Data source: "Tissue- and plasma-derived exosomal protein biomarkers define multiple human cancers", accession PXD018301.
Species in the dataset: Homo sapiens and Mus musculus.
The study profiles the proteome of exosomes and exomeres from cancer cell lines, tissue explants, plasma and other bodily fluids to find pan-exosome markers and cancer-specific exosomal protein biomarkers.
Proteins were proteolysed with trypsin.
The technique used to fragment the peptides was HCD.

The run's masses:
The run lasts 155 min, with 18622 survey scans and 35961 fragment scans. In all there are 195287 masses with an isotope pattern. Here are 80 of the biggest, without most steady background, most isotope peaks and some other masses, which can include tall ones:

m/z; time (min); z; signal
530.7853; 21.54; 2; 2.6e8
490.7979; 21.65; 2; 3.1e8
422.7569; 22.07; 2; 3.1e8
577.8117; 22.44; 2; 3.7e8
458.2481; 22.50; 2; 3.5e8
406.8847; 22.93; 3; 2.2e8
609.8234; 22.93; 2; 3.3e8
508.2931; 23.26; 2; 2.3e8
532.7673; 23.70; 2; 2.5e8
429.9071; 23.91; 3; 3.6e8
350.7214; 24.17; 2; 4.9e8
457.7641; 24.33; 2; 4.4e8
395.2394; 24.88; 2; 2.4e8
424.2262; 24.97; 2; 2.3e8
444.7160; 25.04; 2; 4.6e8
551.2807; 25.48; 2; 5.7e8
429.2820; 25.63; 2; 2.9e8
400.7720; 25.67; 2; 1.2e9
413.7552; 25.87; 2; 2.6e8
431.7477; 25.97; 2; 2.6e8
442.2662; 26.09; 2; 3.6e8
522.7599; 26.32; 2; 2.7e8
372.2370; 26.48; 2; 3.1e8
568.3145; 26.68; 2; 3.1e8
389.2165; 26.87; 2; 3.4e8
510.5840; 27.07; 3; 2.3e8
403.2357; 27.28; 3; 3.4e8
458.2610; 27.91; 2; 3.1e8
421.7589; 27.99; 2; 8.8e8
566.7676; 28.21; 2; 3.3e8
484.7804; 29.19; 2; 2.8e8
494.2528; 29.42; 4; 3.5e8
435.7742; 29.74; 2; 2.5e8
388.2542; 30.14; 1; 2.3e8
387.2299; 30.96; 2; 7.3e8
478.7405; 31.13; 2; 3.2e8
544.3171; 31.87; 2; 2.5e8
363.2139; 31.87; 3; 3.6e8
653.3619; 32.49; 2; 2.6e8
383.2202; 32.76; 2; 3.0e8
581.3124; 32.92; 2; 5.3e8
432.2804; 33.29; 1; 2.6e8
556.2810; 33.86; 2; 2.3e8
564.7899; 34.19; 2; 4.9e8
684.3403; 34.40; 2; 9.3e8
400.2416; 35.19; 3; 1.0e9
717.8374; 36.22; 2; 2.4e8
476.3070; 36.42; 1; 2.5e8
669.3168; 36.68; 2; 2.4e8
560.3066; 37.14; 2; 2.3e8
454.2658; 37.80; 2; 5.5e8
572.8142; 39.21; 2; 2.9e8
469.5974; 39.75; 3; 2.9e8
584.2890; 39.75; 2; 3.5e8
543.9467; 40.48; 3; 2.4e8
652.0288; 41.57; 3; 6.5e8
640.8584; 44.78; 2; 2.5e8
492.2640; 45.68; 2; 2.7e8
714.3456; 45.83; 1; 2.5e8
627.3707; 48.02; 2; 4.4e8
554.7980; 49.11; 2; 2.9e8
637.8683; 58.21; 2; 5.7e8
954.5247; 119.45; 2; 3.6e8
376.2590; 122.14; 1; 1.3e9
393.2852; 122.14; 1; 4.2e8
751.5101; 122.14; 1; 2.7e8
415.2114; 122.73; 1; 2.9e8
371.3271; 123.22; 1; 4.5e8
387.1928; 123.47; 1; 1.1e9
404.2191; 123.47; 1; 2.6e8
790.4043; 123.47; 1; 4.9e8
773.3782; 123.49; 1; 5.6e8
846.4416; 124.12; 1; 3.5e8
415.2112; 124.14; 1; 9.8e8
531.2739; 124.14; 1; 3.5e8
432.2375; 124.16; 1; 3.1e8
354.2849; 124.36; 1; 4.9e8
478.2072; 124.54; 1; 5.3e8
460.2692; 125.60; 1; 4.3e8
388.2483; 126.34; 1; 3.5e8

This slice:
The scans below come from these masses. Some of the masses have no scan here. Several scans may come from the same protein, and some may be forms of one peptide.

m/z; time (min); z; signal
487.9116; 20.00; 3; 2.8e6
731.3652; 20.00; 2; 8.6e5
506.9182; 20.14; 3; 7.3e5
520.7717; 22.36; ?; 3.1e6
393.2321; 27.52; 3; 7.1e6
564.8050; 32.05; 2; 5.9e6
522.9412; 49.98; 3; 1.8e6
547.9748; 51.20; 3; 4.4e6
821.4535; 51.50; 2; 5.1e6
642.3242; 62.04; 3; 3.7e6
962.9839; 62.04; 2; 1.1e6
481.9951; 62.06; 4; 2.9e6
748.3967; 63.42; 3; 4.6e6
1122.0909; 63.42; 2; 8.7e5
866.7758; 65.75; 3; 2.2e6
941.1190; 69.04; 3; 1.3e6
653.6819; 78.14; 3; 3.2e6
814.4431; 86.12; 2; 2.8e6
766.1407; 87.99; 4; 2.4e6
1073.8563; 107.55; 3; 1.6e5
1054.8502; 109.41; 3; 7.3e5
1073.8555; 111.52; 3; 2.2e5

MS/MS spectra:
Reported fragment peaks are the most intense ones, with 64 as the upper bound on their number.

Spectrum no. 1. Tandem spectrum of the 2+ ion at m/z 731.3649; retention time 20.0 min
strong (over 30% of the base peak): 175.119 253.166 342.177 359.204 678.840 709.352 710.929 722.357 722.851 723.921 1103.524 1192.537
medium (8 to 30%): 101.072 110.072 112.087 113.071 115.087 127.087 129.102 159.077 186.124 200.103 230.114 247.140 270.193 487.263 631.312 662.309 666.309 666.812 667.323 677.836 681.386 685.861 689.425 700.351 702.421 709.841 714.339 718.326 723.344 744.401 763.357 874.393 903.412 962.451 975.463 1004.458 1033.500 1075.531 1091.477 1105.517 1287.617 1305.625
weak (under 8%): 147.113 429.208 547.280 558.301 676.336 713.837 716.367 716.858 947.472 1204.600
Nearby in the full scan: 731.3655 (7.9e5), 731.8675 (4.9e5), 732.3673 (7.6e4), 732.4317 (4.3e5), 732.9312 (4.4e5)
Interpreted peaks: {"immonium Q": 101.07, "immonium R-NH3": 112.09, "internal TG": 159.08, "y1": 175.12, "internal AQ": 200.10, "b2-NH3": 253.17, "b2": 270.19, "y3-NH3": 342.18, "y3": 359.20, "y4": 487.26, "y5": 558.30, "y12-NH3^2+": 666.31, "y6": 718.33, "prec-H2O^2+": 722.36, "prec-NH3^2+": 722.85, "b7": 744.40, "y8": 903.41, "a9": 947.47, "b9": 975.46, "y9": 1004.46, "a10": 1075.53, "b10": 1103.52, "y11": 1192.54, "b12": 1287.62}
Matches:
1) IRTSTGQC(cam)AQPSR: very high
From: Urokinase-type plasminogen activator (Plau, P06869)

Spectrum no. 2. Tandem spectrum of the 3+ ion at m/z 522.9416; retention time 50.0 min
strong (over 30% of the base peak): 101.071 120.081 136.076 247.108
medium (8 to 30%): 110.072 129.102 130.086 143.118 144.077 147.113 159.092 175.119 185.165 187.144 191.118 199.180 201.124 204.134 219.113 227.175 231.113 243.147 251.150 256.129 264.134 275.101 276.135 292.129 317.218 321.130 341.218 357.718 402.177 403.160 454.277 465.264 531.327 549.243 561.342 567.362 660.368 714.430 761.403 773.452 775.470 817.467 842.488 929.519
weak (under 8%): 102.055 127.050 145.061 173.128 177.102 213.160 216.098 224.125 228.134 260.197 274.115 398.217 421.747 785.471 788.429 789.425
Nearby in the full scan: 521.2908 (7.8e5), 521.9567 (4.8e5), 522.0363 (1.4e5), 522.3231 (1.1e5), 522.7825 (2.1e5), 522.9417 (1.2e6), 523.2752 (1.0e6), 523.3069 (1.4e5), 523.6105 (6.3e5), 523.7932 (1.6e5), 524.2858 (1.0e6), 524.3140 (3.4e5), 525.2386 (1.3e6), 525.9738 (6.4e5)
Interpreted peaks: no assignments
Matches: unidentified

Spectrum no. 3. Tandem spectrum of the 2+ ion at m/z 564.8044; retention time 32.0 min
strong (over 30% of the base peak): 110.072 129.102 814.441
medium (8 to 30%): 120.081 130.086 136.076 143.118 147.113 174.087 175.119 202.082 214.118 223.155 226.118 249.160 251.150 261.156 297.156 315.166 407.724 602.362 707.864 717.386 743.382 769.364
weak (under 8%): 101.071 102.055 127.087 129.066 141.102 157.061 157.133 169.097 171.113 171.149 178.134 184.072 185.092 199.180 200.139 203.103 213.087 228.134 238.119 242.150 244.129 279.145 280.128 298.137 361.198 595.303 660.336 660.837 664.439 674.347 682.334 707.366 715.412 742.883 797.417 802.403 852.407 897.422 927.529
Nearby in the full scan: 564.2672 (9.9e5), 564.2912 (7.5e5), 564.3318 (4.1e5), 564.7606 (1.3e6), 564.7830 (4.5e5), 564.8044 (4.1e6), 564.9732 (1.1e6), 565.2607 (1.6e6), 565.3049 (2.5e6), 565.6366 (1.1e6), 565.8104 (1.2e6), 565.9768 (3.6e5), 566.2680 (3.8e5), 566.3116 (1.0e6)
Interpreted peaks: {"immonium Q": 101.07, "a2": 174.09, "y1": 175.12, "b2-H2O": 184.07, "b2": 202.08, "b3-H2O": 297.16, "b3-NH3": 298.14, "b3": 315.17, "y7^2+": 407.72, "y5": 602.36, "y6": 717.39, "y7-NH3": 797.42, "y7": 814.44, "y8": 927.53}
Matches:
1) NSLPDSVQIR: very high
From: Eukaryotic translation initiation factor 6 (Eif6, O55135)

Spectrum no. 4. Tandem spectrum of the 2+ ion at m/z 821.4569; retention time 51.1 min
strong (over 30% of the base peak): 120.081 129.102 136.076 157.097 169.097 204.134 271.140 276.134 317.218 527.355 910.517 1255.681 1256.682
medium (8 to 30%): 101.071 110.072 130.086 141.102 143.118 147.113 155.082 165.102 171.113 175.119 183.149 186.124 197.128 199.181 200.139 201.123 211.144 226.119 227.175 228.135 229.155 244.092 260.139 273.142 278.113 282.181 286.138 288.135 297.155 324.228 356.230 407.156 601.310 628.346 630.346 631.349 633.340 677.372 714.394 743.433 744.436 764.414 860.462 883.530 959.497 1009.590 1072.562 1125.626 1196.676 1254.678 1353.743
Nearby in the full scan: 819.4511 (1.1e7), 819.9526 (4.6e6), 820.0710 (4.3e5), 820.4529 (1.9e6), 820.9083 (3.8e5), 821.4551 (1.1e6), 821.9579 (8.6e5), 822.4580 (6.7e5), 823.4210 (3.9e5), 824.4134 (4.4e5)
Interpreted peaks: {"immonium H": 110.07, "y1-H2O": 129.10, "y1-NH3": 130.09, "immonium Y": 136.08, "y1": 147.11, "a2": 199.18, "b2": 227.18, "y5": 601.31, "y6": 714.39, "y8": 910.52, "y9": 1009.59}
Matches:
1) LLYNEVPVLGPYHK: high
From: Suppressor of tumorigenicity 14 protein homolog (St14, P56677)

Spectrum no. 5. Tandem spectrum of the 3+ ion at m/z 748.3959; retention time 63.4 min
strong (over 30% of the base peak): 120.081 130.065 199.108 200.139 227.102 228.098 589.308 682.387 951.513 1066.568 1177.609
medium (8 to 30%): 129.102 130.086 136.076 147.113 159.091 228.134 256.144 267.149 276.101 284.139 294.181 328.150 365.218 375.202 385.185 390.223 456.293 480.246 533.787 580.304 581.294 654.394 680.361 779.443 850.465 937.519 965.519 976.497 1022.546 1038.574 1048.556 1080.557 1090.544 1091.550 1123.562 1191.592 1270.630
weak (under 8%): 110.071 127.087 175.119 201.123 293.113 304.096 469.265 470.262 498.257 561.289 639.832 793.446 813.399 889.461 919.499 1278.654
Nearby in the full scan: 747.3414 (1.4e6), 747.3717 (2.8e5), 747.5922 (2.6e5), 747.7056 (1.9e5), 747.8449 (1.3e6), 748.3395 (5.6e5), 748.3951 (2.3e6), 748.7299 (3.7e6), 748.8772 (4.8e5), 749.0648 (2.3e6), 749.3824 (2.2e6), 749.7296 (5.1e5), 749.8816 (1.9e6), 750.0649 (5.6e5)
Interpreted peaks: {"b2-NH3^2+": 120.08, "y1-H2O": 129.10, "y1-NH3": 130.09, "y1": 147.11, "immonium W": 159.09, "internal TP": 199.11, "internal LS": 201.12, "internal PE": 227.10, "internal PW-CO": 256.14, "internal PW": 284.14, "y2": 294.18, "internal TPE": 328.15, "y3": 365.22, "internal PWT": 385.19, "b7^2+": 390.22, "b4": 456.29, "y4": 480.25, "internal PETGL": 498.26, "b9^2+": 533.79, "y11-H2O^2+": 580.30, "y5": 581.29, "y11^2+": 589.31, "y12^2+": 639.83, "a6": 654.39, "y6": 680.36, "b6": 682.39, "b7": 779.44, "y7": 793.45, "y8": 850.47, "a8": 937.52, "y9": 951.51, "b8": 965.52, "a9": 1038.57, "b9-H2O": 1048.56, "b9": 1066.57, "y10": 1080.56, "y11": 1177.61, "y12": 1278.65}
Matches:
1) VRLSPEPWTPETGLVTDAFK: very high
From: Long-chain-fatty-acid--CoA ligase 4 (Acsl4, Q9QUJ7)

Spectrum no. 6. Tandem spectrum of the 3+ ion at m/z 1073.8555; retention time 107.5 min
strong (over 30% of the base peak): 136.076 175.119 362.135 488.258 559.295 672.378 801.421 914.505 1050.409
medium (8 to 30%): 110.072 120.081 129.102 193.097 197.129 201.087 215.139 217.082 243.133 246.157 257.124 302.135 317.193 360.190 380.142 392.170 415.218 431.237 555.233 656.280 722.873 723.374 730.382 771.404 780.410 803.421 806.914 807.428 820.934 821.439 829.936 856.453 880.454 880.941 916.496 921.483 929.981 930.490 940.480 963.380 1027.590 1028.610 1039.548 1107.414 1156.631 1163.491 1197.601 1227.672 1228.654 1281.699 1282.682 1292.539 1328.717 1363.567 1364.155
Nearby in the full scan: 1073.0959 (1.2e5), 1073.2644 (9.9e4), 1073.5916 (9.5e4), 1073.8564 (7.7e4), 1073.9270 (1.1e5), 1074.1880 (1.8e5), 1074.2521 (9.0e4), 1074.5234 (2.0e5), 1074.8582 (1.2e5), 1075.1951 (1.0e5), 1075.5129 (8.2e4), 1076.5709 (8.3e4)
Interpreted peaks: no assignments
Matches: unidentified

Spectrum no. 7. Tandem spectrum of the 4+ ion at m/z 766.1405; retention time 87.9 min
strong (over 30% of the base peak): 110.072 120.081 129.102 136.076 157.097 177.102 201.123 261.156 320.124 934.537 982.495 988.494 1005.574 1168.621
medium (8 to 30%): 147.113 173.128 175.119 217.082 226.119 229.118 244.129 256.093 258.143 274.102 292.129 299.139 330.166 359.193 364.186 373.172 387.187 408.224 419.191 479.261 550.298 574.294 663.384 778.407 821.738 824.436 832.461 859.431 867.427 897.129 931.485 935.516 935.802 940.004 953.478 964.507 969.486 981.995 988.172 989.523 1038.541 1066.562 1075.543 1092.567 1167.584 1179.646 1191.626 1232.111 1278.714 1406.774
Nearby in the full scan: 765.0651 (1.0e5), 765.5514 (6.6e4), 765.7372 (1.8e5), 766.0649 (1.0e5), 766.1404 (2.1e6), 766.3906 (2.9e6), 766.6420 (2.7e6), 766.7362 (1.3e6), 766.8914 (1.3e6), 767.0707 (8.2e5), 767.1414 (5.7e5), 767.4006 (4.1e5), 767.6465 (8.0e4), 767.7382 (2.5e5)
Interpreted peaks: {"immonium H": 110.07, "immonium F": 120.08, "a2": 129.10, "y1": 147.11, "b2": 157.10, "internal DL-CO": 201.12, "internal TD": 217.08, "internal DL": 229.12, "y2-NH3": 244.13, "internal GTD-H2O": 256.09, "b3": 258.14, "y2": 261.16, "internal GTD": 274.10, "internal TDL": 330.17, "b4": 373.17, "internal GTDL": 387.19, "y3": 408.22, "y4": 479.26, "y5": 550.30, "y6": 663.38, "y7": 778.41, "y21^3+": 821.74, "y22^3+": 859.43, "b15^2+": 867.43, "y23^3+": 897.13, "y9": 964.51, "y17^2+": 982.00, "y17^2+ isotope": 982.50, "y18^2+": 1038.54, "y10-NH3": 1075.54, "y10": 1092.57, "y20^2+": 1167.58, "y11": 1191.63, "y21^2+": 1232.11}
Matches:
1) VGTDLLEEEITKFEEHVQSVDIAAFNK: very high
From: a variant or close relative of Elongation factor 1-delta (Eef1d, P57776)

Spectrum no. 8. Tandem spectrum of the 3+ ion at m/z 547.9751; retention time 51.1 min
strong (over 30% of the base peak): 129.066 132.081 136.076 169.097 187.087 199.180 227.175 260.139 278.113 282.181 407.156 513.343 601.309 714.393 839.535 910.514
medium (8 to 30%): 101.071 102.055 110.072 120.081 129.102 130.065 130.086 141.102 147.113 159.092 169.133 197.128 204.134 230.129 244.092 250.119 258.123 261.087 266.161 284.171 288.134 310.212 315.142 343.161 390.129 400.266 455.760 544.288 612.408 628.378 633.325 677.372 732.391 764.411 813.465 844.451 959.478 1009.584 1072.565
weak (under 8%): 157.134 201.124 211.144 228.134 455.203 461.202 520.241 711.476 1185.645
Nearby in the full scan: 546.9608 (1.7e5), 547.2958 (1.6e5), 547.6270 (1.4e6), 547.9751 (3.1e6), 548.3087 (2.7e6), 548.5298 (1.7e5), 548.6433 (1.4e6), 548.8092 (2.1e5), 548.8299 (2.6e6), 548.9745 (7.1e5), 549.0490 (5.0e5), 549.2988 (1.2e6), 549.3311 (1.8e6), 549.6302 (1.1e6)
The same neutral mass as scan 4, in a different charge state and at about the same time. Recurring here: that scan's b2, y1, y5, y6, y8 and y9.
Interpreted peaks: {"immonium E": 102.06, "immonium H": 110.07, "y1-H2O": 129.10, "y1-NH3": 130.09, "immonium Y": 136.08, "y1": 147.11, "a2": 199.18, "b2": 227.18, "y2-H2O": 266.16, "y2": 284.17, "internal PVL": 310.21, "internal NEV": 343.16, "internal YNE": 407.16, "internal GPYH": 455.20, "y8^2+": 455.76, "internal LYNE": 520.24, "y4": 544.29, "y5": 601.31, "b5": 633.33, "y6": 714.39, "b6": 732.39, "y7": 813.47, "y8": 910.51, "y9": 1009.58}
Matches:
1) LLYNEVPVLGPYHK: high
From: Suppressor of tumorigenicity 14 protein homolog (St14, P56677)
Looks chimeric with: TWPAIIDTDDLPRK/3 at m/z 547.63, with b2 288.13, y3 400.27, y5 628.38, y7 844.45, y8 959.48, y9 1072.57, y10 1185.65

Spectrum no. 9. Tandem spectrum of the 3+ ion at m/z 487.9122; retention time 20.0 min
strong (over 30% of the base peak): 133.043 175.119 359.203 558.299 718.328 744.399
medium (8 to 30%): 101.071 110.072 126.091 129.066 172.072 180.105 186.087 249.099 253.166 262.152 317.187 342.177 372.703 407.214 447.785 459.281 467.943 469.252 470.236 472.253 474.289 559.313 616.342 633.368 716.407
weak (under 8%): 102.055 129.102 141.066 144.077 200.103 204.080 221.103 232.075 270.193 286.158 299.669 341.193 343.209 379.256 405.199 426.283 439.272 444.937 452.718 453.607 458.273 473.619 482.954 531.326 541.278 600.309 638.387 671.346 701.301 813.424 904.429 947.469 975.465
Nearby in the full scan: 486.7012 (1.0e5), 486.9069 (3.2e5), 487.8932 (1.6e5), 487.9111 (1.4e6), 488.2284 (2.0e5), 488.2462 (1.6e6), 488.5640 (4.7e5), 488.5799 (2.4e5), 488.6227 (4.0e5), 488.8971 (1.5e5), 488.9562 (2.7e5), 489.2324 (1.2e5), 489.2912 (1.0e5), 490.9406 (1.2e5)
Same neutral mass as scan 1, at another charge and at about the same time. The peaks in common include that scan's b2, b7, b9, y1, y3, y5 and y6.
Interpreted peaks: {"immonium Q": 101.07, "immonium C(cam)": 133.04, "y1": 175.12, "y3^2+": 180.11, "internal GQ": 186.09, "internal AQ": 200.10, "internal C(cam)A-CO": 204.08, "internal C(cam)A": 232.08, "b2-NH3": 253.17, "y2": 262.15, "b2": 270.19, "b6-H2O^2+": 299.67, "y3-H2O": 341.19, "y3-NH3": 342.18, "y3": 359.20, "b7^2+": 372.70, "b8^2+": 452.72, "b4": 458.27, "y4-H2O": 469.25, "y4-NH3": 470.24, "y5-NH3": 541.28, "y5": 558.30, "b6": 616.34, "y6-NH3": 701.30, "a7": 716.41, "y6": 718.33, "b7": 744.40, "b8": 904.43, "a9": 947.47, "b9": 975.47}
Matches:
1) IRTSTGQC(cam)AQPSR: very high
From: Urokinase-type plasminogen activator (Plau, P06869)

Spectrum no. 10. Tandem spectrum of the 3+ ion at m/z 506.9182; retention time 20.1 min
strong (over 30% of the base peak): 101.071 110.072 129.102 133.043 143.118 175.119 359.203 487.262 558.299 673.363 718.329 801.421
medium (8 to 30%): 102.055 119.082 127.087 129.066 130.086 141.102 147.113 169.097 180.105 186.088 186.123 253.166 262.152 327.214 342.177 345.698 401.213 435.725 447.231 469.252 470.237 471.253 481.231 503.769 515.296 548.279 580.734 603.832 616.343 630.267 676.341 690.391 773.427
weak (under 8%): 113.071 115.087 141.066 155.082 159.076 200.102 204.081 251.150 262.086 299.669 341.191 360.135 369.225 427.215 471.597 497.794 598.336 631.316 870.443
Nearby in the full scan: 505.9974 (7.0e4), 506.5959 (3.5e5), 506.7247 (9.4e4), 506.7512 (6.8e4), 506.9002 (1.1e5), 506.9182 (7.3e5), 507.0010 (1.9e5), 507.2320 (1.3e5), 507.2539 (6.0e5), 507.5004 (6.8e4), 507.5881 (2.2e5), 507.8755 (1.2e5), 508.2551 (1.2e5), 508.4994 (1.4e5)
Compared with scan 1, the neutral mass is about 57.02 Da heavier. Shared peaks include scan 1's y1, y3, y4, y5 and y6. Moved by the same mass: that scan's b2 to 327.21, b7 to 801.42.
Interpreted peaks: {"immonium Q": 101.07, "immonium C(cam)": 133.04, "internal TG-H2O": 141.07, "a1": 143.12, "internal TG": 159.08, "y1": 175.12, "y3^2+": 180.11, "internal GQ": 186.09, "internal AQ": 200.10, "y2": 262.15, "b5-H2O^2+": 299.67, "b2": 327.21, "y3-H2O": 341.19, "y3-NH3": 342.18, "y3": 359.20, "internal QC(cam)A": 360.14, "b7^2+": 401.21, "y4-H2O": 469.25, "y4-NH3": 470.24, "b8^2+": 481.23, "y4": 487.26, "b4": 515.30, "y5": 558.30, "b5-H2O": 598.34, "b5": 616.34, "b6": 673.36, "y6": 718.33, "a7": 773.43, "b7": 801.42}
Matches:
1) (cam)-IRTSTGQC(cam)AQPSR: moderate
From: Urokinase-type plasminogen activator (Plau, P06869), if the peptide is right

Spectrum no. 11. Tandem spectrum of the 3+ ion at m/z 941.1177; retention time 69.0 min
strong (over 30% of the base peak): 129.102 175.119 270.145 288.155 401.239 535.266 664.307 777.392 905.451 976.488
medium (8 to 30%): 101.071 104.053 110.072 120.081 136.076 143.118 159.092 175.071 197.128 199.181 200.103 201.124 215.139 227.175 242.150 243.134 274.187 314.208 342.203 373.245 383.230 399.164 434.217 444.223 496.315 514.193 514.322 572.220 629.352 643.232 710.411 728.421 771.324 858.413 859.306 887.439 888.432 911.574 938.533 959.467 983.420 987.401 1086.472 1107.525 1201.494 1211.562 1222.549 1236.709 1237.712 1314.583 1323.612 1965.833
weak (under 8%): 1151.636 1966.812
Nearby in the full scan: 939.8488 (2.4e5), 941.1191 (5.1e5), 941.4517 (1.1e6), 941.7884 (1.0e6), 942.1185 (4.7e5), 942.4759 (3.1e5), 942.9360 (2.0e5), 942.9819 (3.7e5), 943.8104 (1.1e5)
Interpreted peaks: {"immonium Q": 101.07, "immonium M": 104.05, "immonium W": 159.09, "b2": 175.07, "y1": 175.12, "internal IL-CO": 199.18, "internal AQ": 200.10, "internal SI": 201.12, "internal LE-CO": 215.14, "internal IL": 227.18, "internal QL": 242.15, "internal LE": 243.13, "b3-H2O": 270.15, "y2": 274.19, "b3": 288.16, "internal SIL": 314.21, "internal LLD": 342.20, "a4": 373.25, "b4-H2O": 383.23, "internal PWD": 399.16, "b4": 401.24, "y3": 434.22, "y7-H2O^2+": 444.22, "b5-H2O": 496.32, "internal PWDD": 514.19, "b5": 514.32, "y4": 535.27, "b6": 629.35, "internal PWDDE": 643.23, "y5": 664.31, "b7-H2O": 710.41, "b7": 728.42, "y6": 777.39, "y7-H2O": 887.44, "y7-NH3": 888.43, "y7": 905.45, "y8-NH3": 959.47, "y8": 976.49, "y16^2+": 983.42, "y9": 1107.53, "y10": 1222.55, "y11": 1323.61, "y16": 1965.83}
Matches:
1) SSILLDVKPWDDETDMAQLETC(cam)VR: very high
From: Elongation factor 1-delta (Eef1d, P57776)

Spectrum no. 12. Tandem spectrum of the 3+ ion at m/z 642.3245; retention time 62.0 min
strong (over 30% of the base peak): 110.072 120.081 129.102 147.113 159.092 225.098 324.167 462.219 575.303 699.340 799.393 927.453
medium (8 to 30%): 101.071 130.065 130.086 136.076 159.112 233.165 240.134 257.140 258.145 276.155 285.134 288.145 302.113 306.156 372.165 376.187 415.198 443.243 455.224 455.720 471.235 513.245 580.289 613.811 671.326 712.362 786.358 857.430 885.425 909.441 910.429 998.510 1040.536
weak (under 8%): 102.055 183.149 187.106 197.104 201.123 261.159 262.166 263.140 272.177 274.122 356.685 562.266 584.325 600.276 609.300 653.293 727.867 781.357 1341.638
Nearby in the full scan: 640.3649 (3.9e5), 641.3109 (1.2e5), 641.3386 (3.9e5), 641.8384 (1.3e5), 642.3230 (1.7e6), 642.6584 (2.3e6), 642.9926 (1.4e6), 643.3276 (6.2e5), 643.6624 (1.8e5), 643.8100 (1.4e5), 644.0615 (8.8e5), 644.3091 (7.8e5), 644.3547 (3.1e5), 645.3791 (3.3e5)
Interpreted peaks: {"immonium Q": 101.07, "immonium E": 102.06, "immonium H": 110.07, "immonium F": 120.08, "y1-H2O": 129.10, "y1-NH3": 130.09, "y1": 147.11, "immonium W": 159.09, "a2": 159.11, "b2": 187.11, "internal SH-CO": 197.10, "internal SH": 225.10, "internal FL-CO": 233.17, "internal HF-CO": 257.14, "y2-H2O": 258.15, "internal FL": 261.16, "y2": 276.16, "internal HF": 285.13, "internal DW": 302.11, "b3-H2O": 306.16, "b3": 324.17, "y6^2+": 356.69, "internal SHF": 372.17, "internal FLD": 376.19, "internal LDW": 415.20, "a4": 443.24, "y8-H2O^2+": 455.22, "y8-NH3^2+": 455.72, "y4": 462.22, "b4": 471.24, "internal HFLD": 513.25, "internal FLDW": 562.27, "y5": 575.30, "y14^3+": 580.29, "y15^3+": 609.30, "y10^2+": 613.81, "y11^2+": 671.33, "b6": 699.34, "y6": 712.36, "y12^2+": 727.87, "y7": 799.39, "a7": 857.43, "b7": 885.43, "y8-H2O": 909.44, "y8-NH3": 910.43, "y8": 927.45, "b8": 998.51, "y9": 1040.54, "y11": 1341.64}
Matches:
1) VSHFLDWIQSHIGEEK: very high
From: Urokinase-type plasminogen activator (Plau, P06869)

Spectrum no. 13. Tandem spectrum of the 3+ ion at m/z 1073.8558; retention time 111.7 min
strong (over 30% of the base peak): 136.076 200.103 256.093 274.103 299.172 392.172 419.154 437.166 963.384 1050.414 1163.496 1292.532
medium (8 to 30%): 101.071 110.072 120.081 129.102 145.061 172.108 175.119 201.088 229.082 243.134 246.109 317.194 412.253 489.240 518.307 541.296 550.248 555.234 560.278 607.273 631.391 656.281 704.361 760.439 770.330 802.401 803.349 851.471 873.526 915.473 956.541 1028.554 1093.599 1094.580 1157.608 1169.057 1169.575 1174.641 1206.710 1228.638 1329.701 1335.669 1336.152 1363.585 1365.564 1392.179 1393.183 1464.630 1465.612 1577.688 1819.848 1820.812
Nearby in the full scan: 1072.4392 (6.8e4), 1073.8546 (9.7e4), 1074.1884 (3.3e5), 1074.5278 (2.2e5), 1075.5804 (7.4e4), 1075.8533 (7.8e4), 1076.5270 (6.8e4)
Interpreted peaks: {"immonium H": 110.07, "immonium F": 120.08, "immonium Y": 136.08, "a1": 145.06, "y1": 175.12, "internal AE": 201.09, "internal LE": 243.13, "a2": 246.11, "b2-H2O": 256.09, "b2": 274.10, "y3": 392.17, "b3-H2O": 419.15, "b3": 437.17, "internal PLAHV": 518.31, "b4": 550.25, "y4": 555.23, "b5": 607.27, "internal PLAHVL": 631.39, "y5": 656.28, "b6": 770.33, "y6": 803.35, "y7": 963.38, "y8": 1050.41, "y9": 1163.50, "y20^2+": 1169.06, "y10": 1292.53, "y23^2+": 1335.67, "y11": 1363.59, "y24^2+": 1392.18, "y12": 1464.63, "y13": 1577.69, "y15": 1819.85}
Matches:
1) (cam)-DTYIGYLPLAHVLELTAEISC(cam)FTYGC(cam)R: moderate
From: Long-chain-fatty-acid--CoA ligase 4 (Acsl4, Q9QUJ7), if the peptide is right

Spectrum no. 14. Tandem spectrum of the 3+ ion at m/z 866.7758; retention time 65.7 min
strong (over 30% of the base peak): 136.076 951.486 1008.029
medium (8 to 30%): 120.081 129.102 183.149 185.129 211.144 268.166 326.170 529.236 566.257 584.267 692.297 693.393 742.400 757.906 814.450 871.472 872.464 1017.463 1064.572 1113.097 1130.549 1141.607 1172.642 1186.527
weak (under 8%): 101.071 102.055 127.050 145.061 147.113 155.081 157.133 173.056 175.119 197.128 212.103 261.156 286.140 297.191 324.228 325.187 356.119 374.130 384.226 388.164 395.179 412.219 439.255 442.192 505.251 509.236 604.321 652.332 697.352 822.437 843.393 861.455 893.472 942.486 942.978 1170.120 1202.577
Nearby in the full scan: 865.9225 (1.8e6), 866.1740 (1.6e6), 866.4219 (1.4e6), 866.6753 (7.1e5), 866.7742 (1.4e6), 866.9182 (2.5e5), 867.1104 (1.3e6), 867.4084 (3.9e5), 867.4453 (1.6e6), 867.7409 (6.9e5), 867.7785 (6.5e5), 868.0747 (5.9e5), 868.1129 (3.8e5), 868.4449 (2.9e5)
Interpreted peaks: {"immonium E": 102.06, "a2": 145.06, "internal GP": 155.08, "b2": 173.06, "y1": 175.12, "internal PL-CO": 183.15, "internal PL": 211.14, "internal GGP": 212.10, "internal GPL": 268.17, "internal PLI": 324.23, "internal GGPL": 325.19, "b5-H2O": 356.12, "b5": 374.13, "internal IC(cam)N": 388.16, "y4": 505.25, "b7-H2O": 566.26, "b7": 584.27, "y5": 604.32, "y13^2+": 693.39, "b8": 697.35, "y14^2+": 757.91, "y15^2+": 814.45, "y8": 861.46, "y16^2+": 871.47, "y17-H2O^2+": 942.49, "y17-NH3^2+": 942.98, "y17^2+": 951.49, "y18^2+": 1008.03, "y19^2+": 1064.57, "y20^2+": 1113.10, "y21^2+": 1141.61, "y22^2+": 1170.12, "y11": 1172.64}
Matches:
1) GDSGGPLIC(cam)NIEGRPTLSGIVSWGR: very high
From: Urokinase-type plasminogen activator (Plau, P06869)

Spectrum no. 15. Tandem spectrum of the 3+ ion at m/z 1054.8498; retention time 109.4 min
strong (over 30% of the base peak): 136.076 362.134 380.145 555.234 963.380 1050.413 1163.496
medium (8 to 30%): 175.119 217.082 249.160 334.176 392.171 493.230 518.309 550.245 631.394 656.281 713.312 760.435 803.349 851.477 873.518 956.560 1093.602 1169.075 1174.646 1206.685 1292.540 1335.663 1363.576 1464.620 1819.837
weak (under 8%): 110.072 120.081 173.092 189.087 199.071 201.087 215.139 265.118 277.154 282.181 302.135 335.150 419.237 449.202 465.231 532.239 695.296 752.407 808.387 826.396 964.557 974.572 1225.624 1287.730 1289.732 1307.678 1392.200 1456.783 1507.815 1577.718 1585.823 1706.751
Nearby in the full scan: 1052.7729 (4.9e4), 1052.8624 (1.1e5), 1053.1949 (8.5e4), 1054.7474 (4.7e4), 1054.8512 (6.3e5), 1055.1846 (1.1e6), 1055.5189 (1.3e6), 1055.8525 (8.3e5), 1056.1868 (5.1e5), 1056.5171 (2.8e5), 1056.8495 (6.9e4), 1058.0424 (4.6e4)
Interpreted peaks: {"immonium H": 110.07, "immonium F": 120.08, "immonium Y": 136.08, "internal TA": 173.09, "y1": 175.12, "a2": 189.09, "b2-H2O": 199.07, "internal AE": 201.09, "internal LT": 215.14, "b2": 217.08, "internal YI-CO": 249.16, "internal TY": 265.12, "internal YI": 277.15, "internal PLA": 282.18, "internal TAE": 302.14, "internal YIG": 334.18, "y2": 335.15, "b3-H2O": 362.13, "b3": 380.15, "y3": 392.17, "internal PLAH": 419.24, "a4": 465.23, "b4": 493.23, "internal PLAHV": 518.31, "b5-H2O": 532.24, "b5": 550.25, "y4": 555.23, "internal PLAHVL": 631.39, "y5": 656.28, "b6": 713.31, "y6": 803.35, "b7-H2O": 808.39, "b7": 826.40, "y7": 963.38, "y8": 1050.41, "y9": 1163.50, "y20^2+": 1169.08, "y21^2+": 1225.62, "y10": 1292.54, "y23^2+": 1335.66, "y11": 1363.58, "y24^2+": 1392.20, "b13": 1456.78, "y12": 1464.62, "y13": 1577.72, "b14": 1585.82, "y14": 1706.75, "y15": 1819.84}
Matches:
1) DTYIGYLPLAHVLELTAEISC(cam)FTYGC(cam)R: very high
From: Long-chain-fatty-acid--CoA ligase 4 (Acsl4, Q9QUJ7)

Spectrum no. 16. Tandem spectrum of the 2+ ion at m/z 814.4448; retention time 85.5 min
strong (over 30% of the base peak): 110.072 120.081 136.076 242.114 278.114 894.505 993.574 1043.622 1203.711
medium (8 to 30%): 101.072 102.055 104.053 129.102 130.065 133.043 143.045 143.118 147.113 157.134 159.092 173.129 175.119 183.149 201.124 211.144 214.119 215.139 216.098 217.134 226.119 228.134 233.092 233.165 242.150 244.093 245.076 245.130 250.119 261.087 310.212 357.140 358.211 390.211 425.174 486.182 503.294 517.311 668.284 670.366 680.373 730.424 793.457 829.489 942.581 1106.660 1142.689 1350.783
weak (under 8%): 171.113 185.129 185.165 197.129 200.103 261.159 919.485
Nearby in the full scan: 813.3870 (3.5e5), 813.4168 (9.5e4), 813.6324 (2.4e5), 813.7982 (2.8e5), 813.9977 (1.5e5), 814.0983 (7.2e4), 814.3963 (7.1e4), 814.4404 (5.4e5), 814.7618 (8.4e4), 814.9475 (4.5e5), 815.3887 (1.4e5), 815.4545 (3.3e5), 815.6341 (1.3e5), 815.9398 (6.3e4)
Interpreted peaks: {"immonium F": 120.08, "immonium Y": 136.08, "internal LG-CO": 143.12, "internal LG": 171.11, "internal VT-CO": 173.13, "y1": 175.12, "internal PL-CO": 183.15, "internal TL-H2O": 197.13, "internal VT": 201.12, "internal PL": 211.14, "internal TL": 215.14, "internal FP-CO": 217.13, "internal FP": 245.13, "a2": 250.12, "b2-NH3": 261.09, "b2": 278.11, "internal PLV": 310.21, "internal FPL": 358.21, "y5": 517.31, "y6": 680.37, "y7": 793.46, "y8": 894.51, "y9": 993.57, "y10": 1106.66, "y11": 1203.71, "y12": 1350.78}
Matches:
1) YNFPLVTLYATLGR: very high
From: Long-chain-fatty-acid--CoA ligase 4 (Acsl4, Q9QUJ7)

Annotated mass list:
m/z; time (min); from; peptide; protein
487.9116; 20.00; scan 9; IRTSTGQC(cam)AQPSR; Plau
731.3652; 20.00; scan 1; IRTSTGQC(cam)AQPSR; Plau
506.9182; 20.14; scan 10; (cam)-IRTSTGQC(cam)AQPSR (uncertain); Plau, if the peptide is right
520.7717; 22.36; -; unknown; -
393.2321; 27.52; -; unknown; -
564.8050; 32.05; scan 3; NSLPDSVQIR; Eif6
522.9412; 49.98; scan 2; unknown; -
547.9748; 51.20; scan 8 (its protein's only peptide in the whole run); LLYNEVPVLGPYHK; St14 (rests on one peptide)
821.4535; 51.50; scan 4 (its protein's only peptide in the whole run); LLYNEVPVLGPYHK; St14 (rests on one peptide)
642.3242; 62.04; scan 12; VSHFLDWIQSHIGEEK; Plau
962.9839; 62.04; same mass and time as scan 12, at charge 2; VSHFLDWIQSHIGEEK; Plau
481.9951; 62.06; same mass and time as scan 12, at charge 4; VSHFLDWIQSHIGEEK; Plau
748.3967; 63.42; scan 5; VRLSPEPWTPETGLVTDAFK; Acsl4
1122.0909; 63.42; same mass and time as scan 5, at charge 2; VRLSPEPWTPETGLVTDAFK; Acsl4
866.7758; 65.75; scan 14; GDSGGPLIC(cam)NIEGRPTLSGIVSWGR; Plau
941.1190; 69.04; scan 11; SSILLDVKPWDDETDMAQLETC(cam)VR; Eef1d
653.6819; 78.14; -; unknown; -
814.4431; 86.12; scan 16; YNFPLVTLYATLGR; Acsl4
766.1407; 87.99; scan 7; VGTDLLEEEITKFEEHVQSVDIAAFNK; a variant or close relative of Eef1d
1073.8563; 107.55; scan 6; unknown; -
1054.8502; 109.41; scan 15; DTYIGYLPLAHVLELTAEISC(cam)FTYGC(cam)R; Acsl4
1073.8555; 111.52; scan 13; (cam)-DTYIGYLPLAHVLELTAEISC(cam)FTYGC(cam)R (uncertain); Acsl4, if the peptide is right

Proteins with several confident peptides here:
- Scans 1, 9, 12 and 14: 3 peptides of Urokinase-type plasminogen activator (Plau, P06869). These scans cover residues 283-295, 376-400 and 414-429 of its 433 residues. Scan 10 may belong here too.
- Scans 5, 15 and 16: 3 peptides of Long-chain-fatty-acid--CoA ligase 4 (Acsl4, Q9QUJ7). These scans cover residues 173-186, 313-339 and 671-690 of its 711 residues. Scan 13 may belong here too.
- Scans 7 and 11: 2 peptides of Elongation factor 1-delta (Eef1d, P57776) or of its close relatives.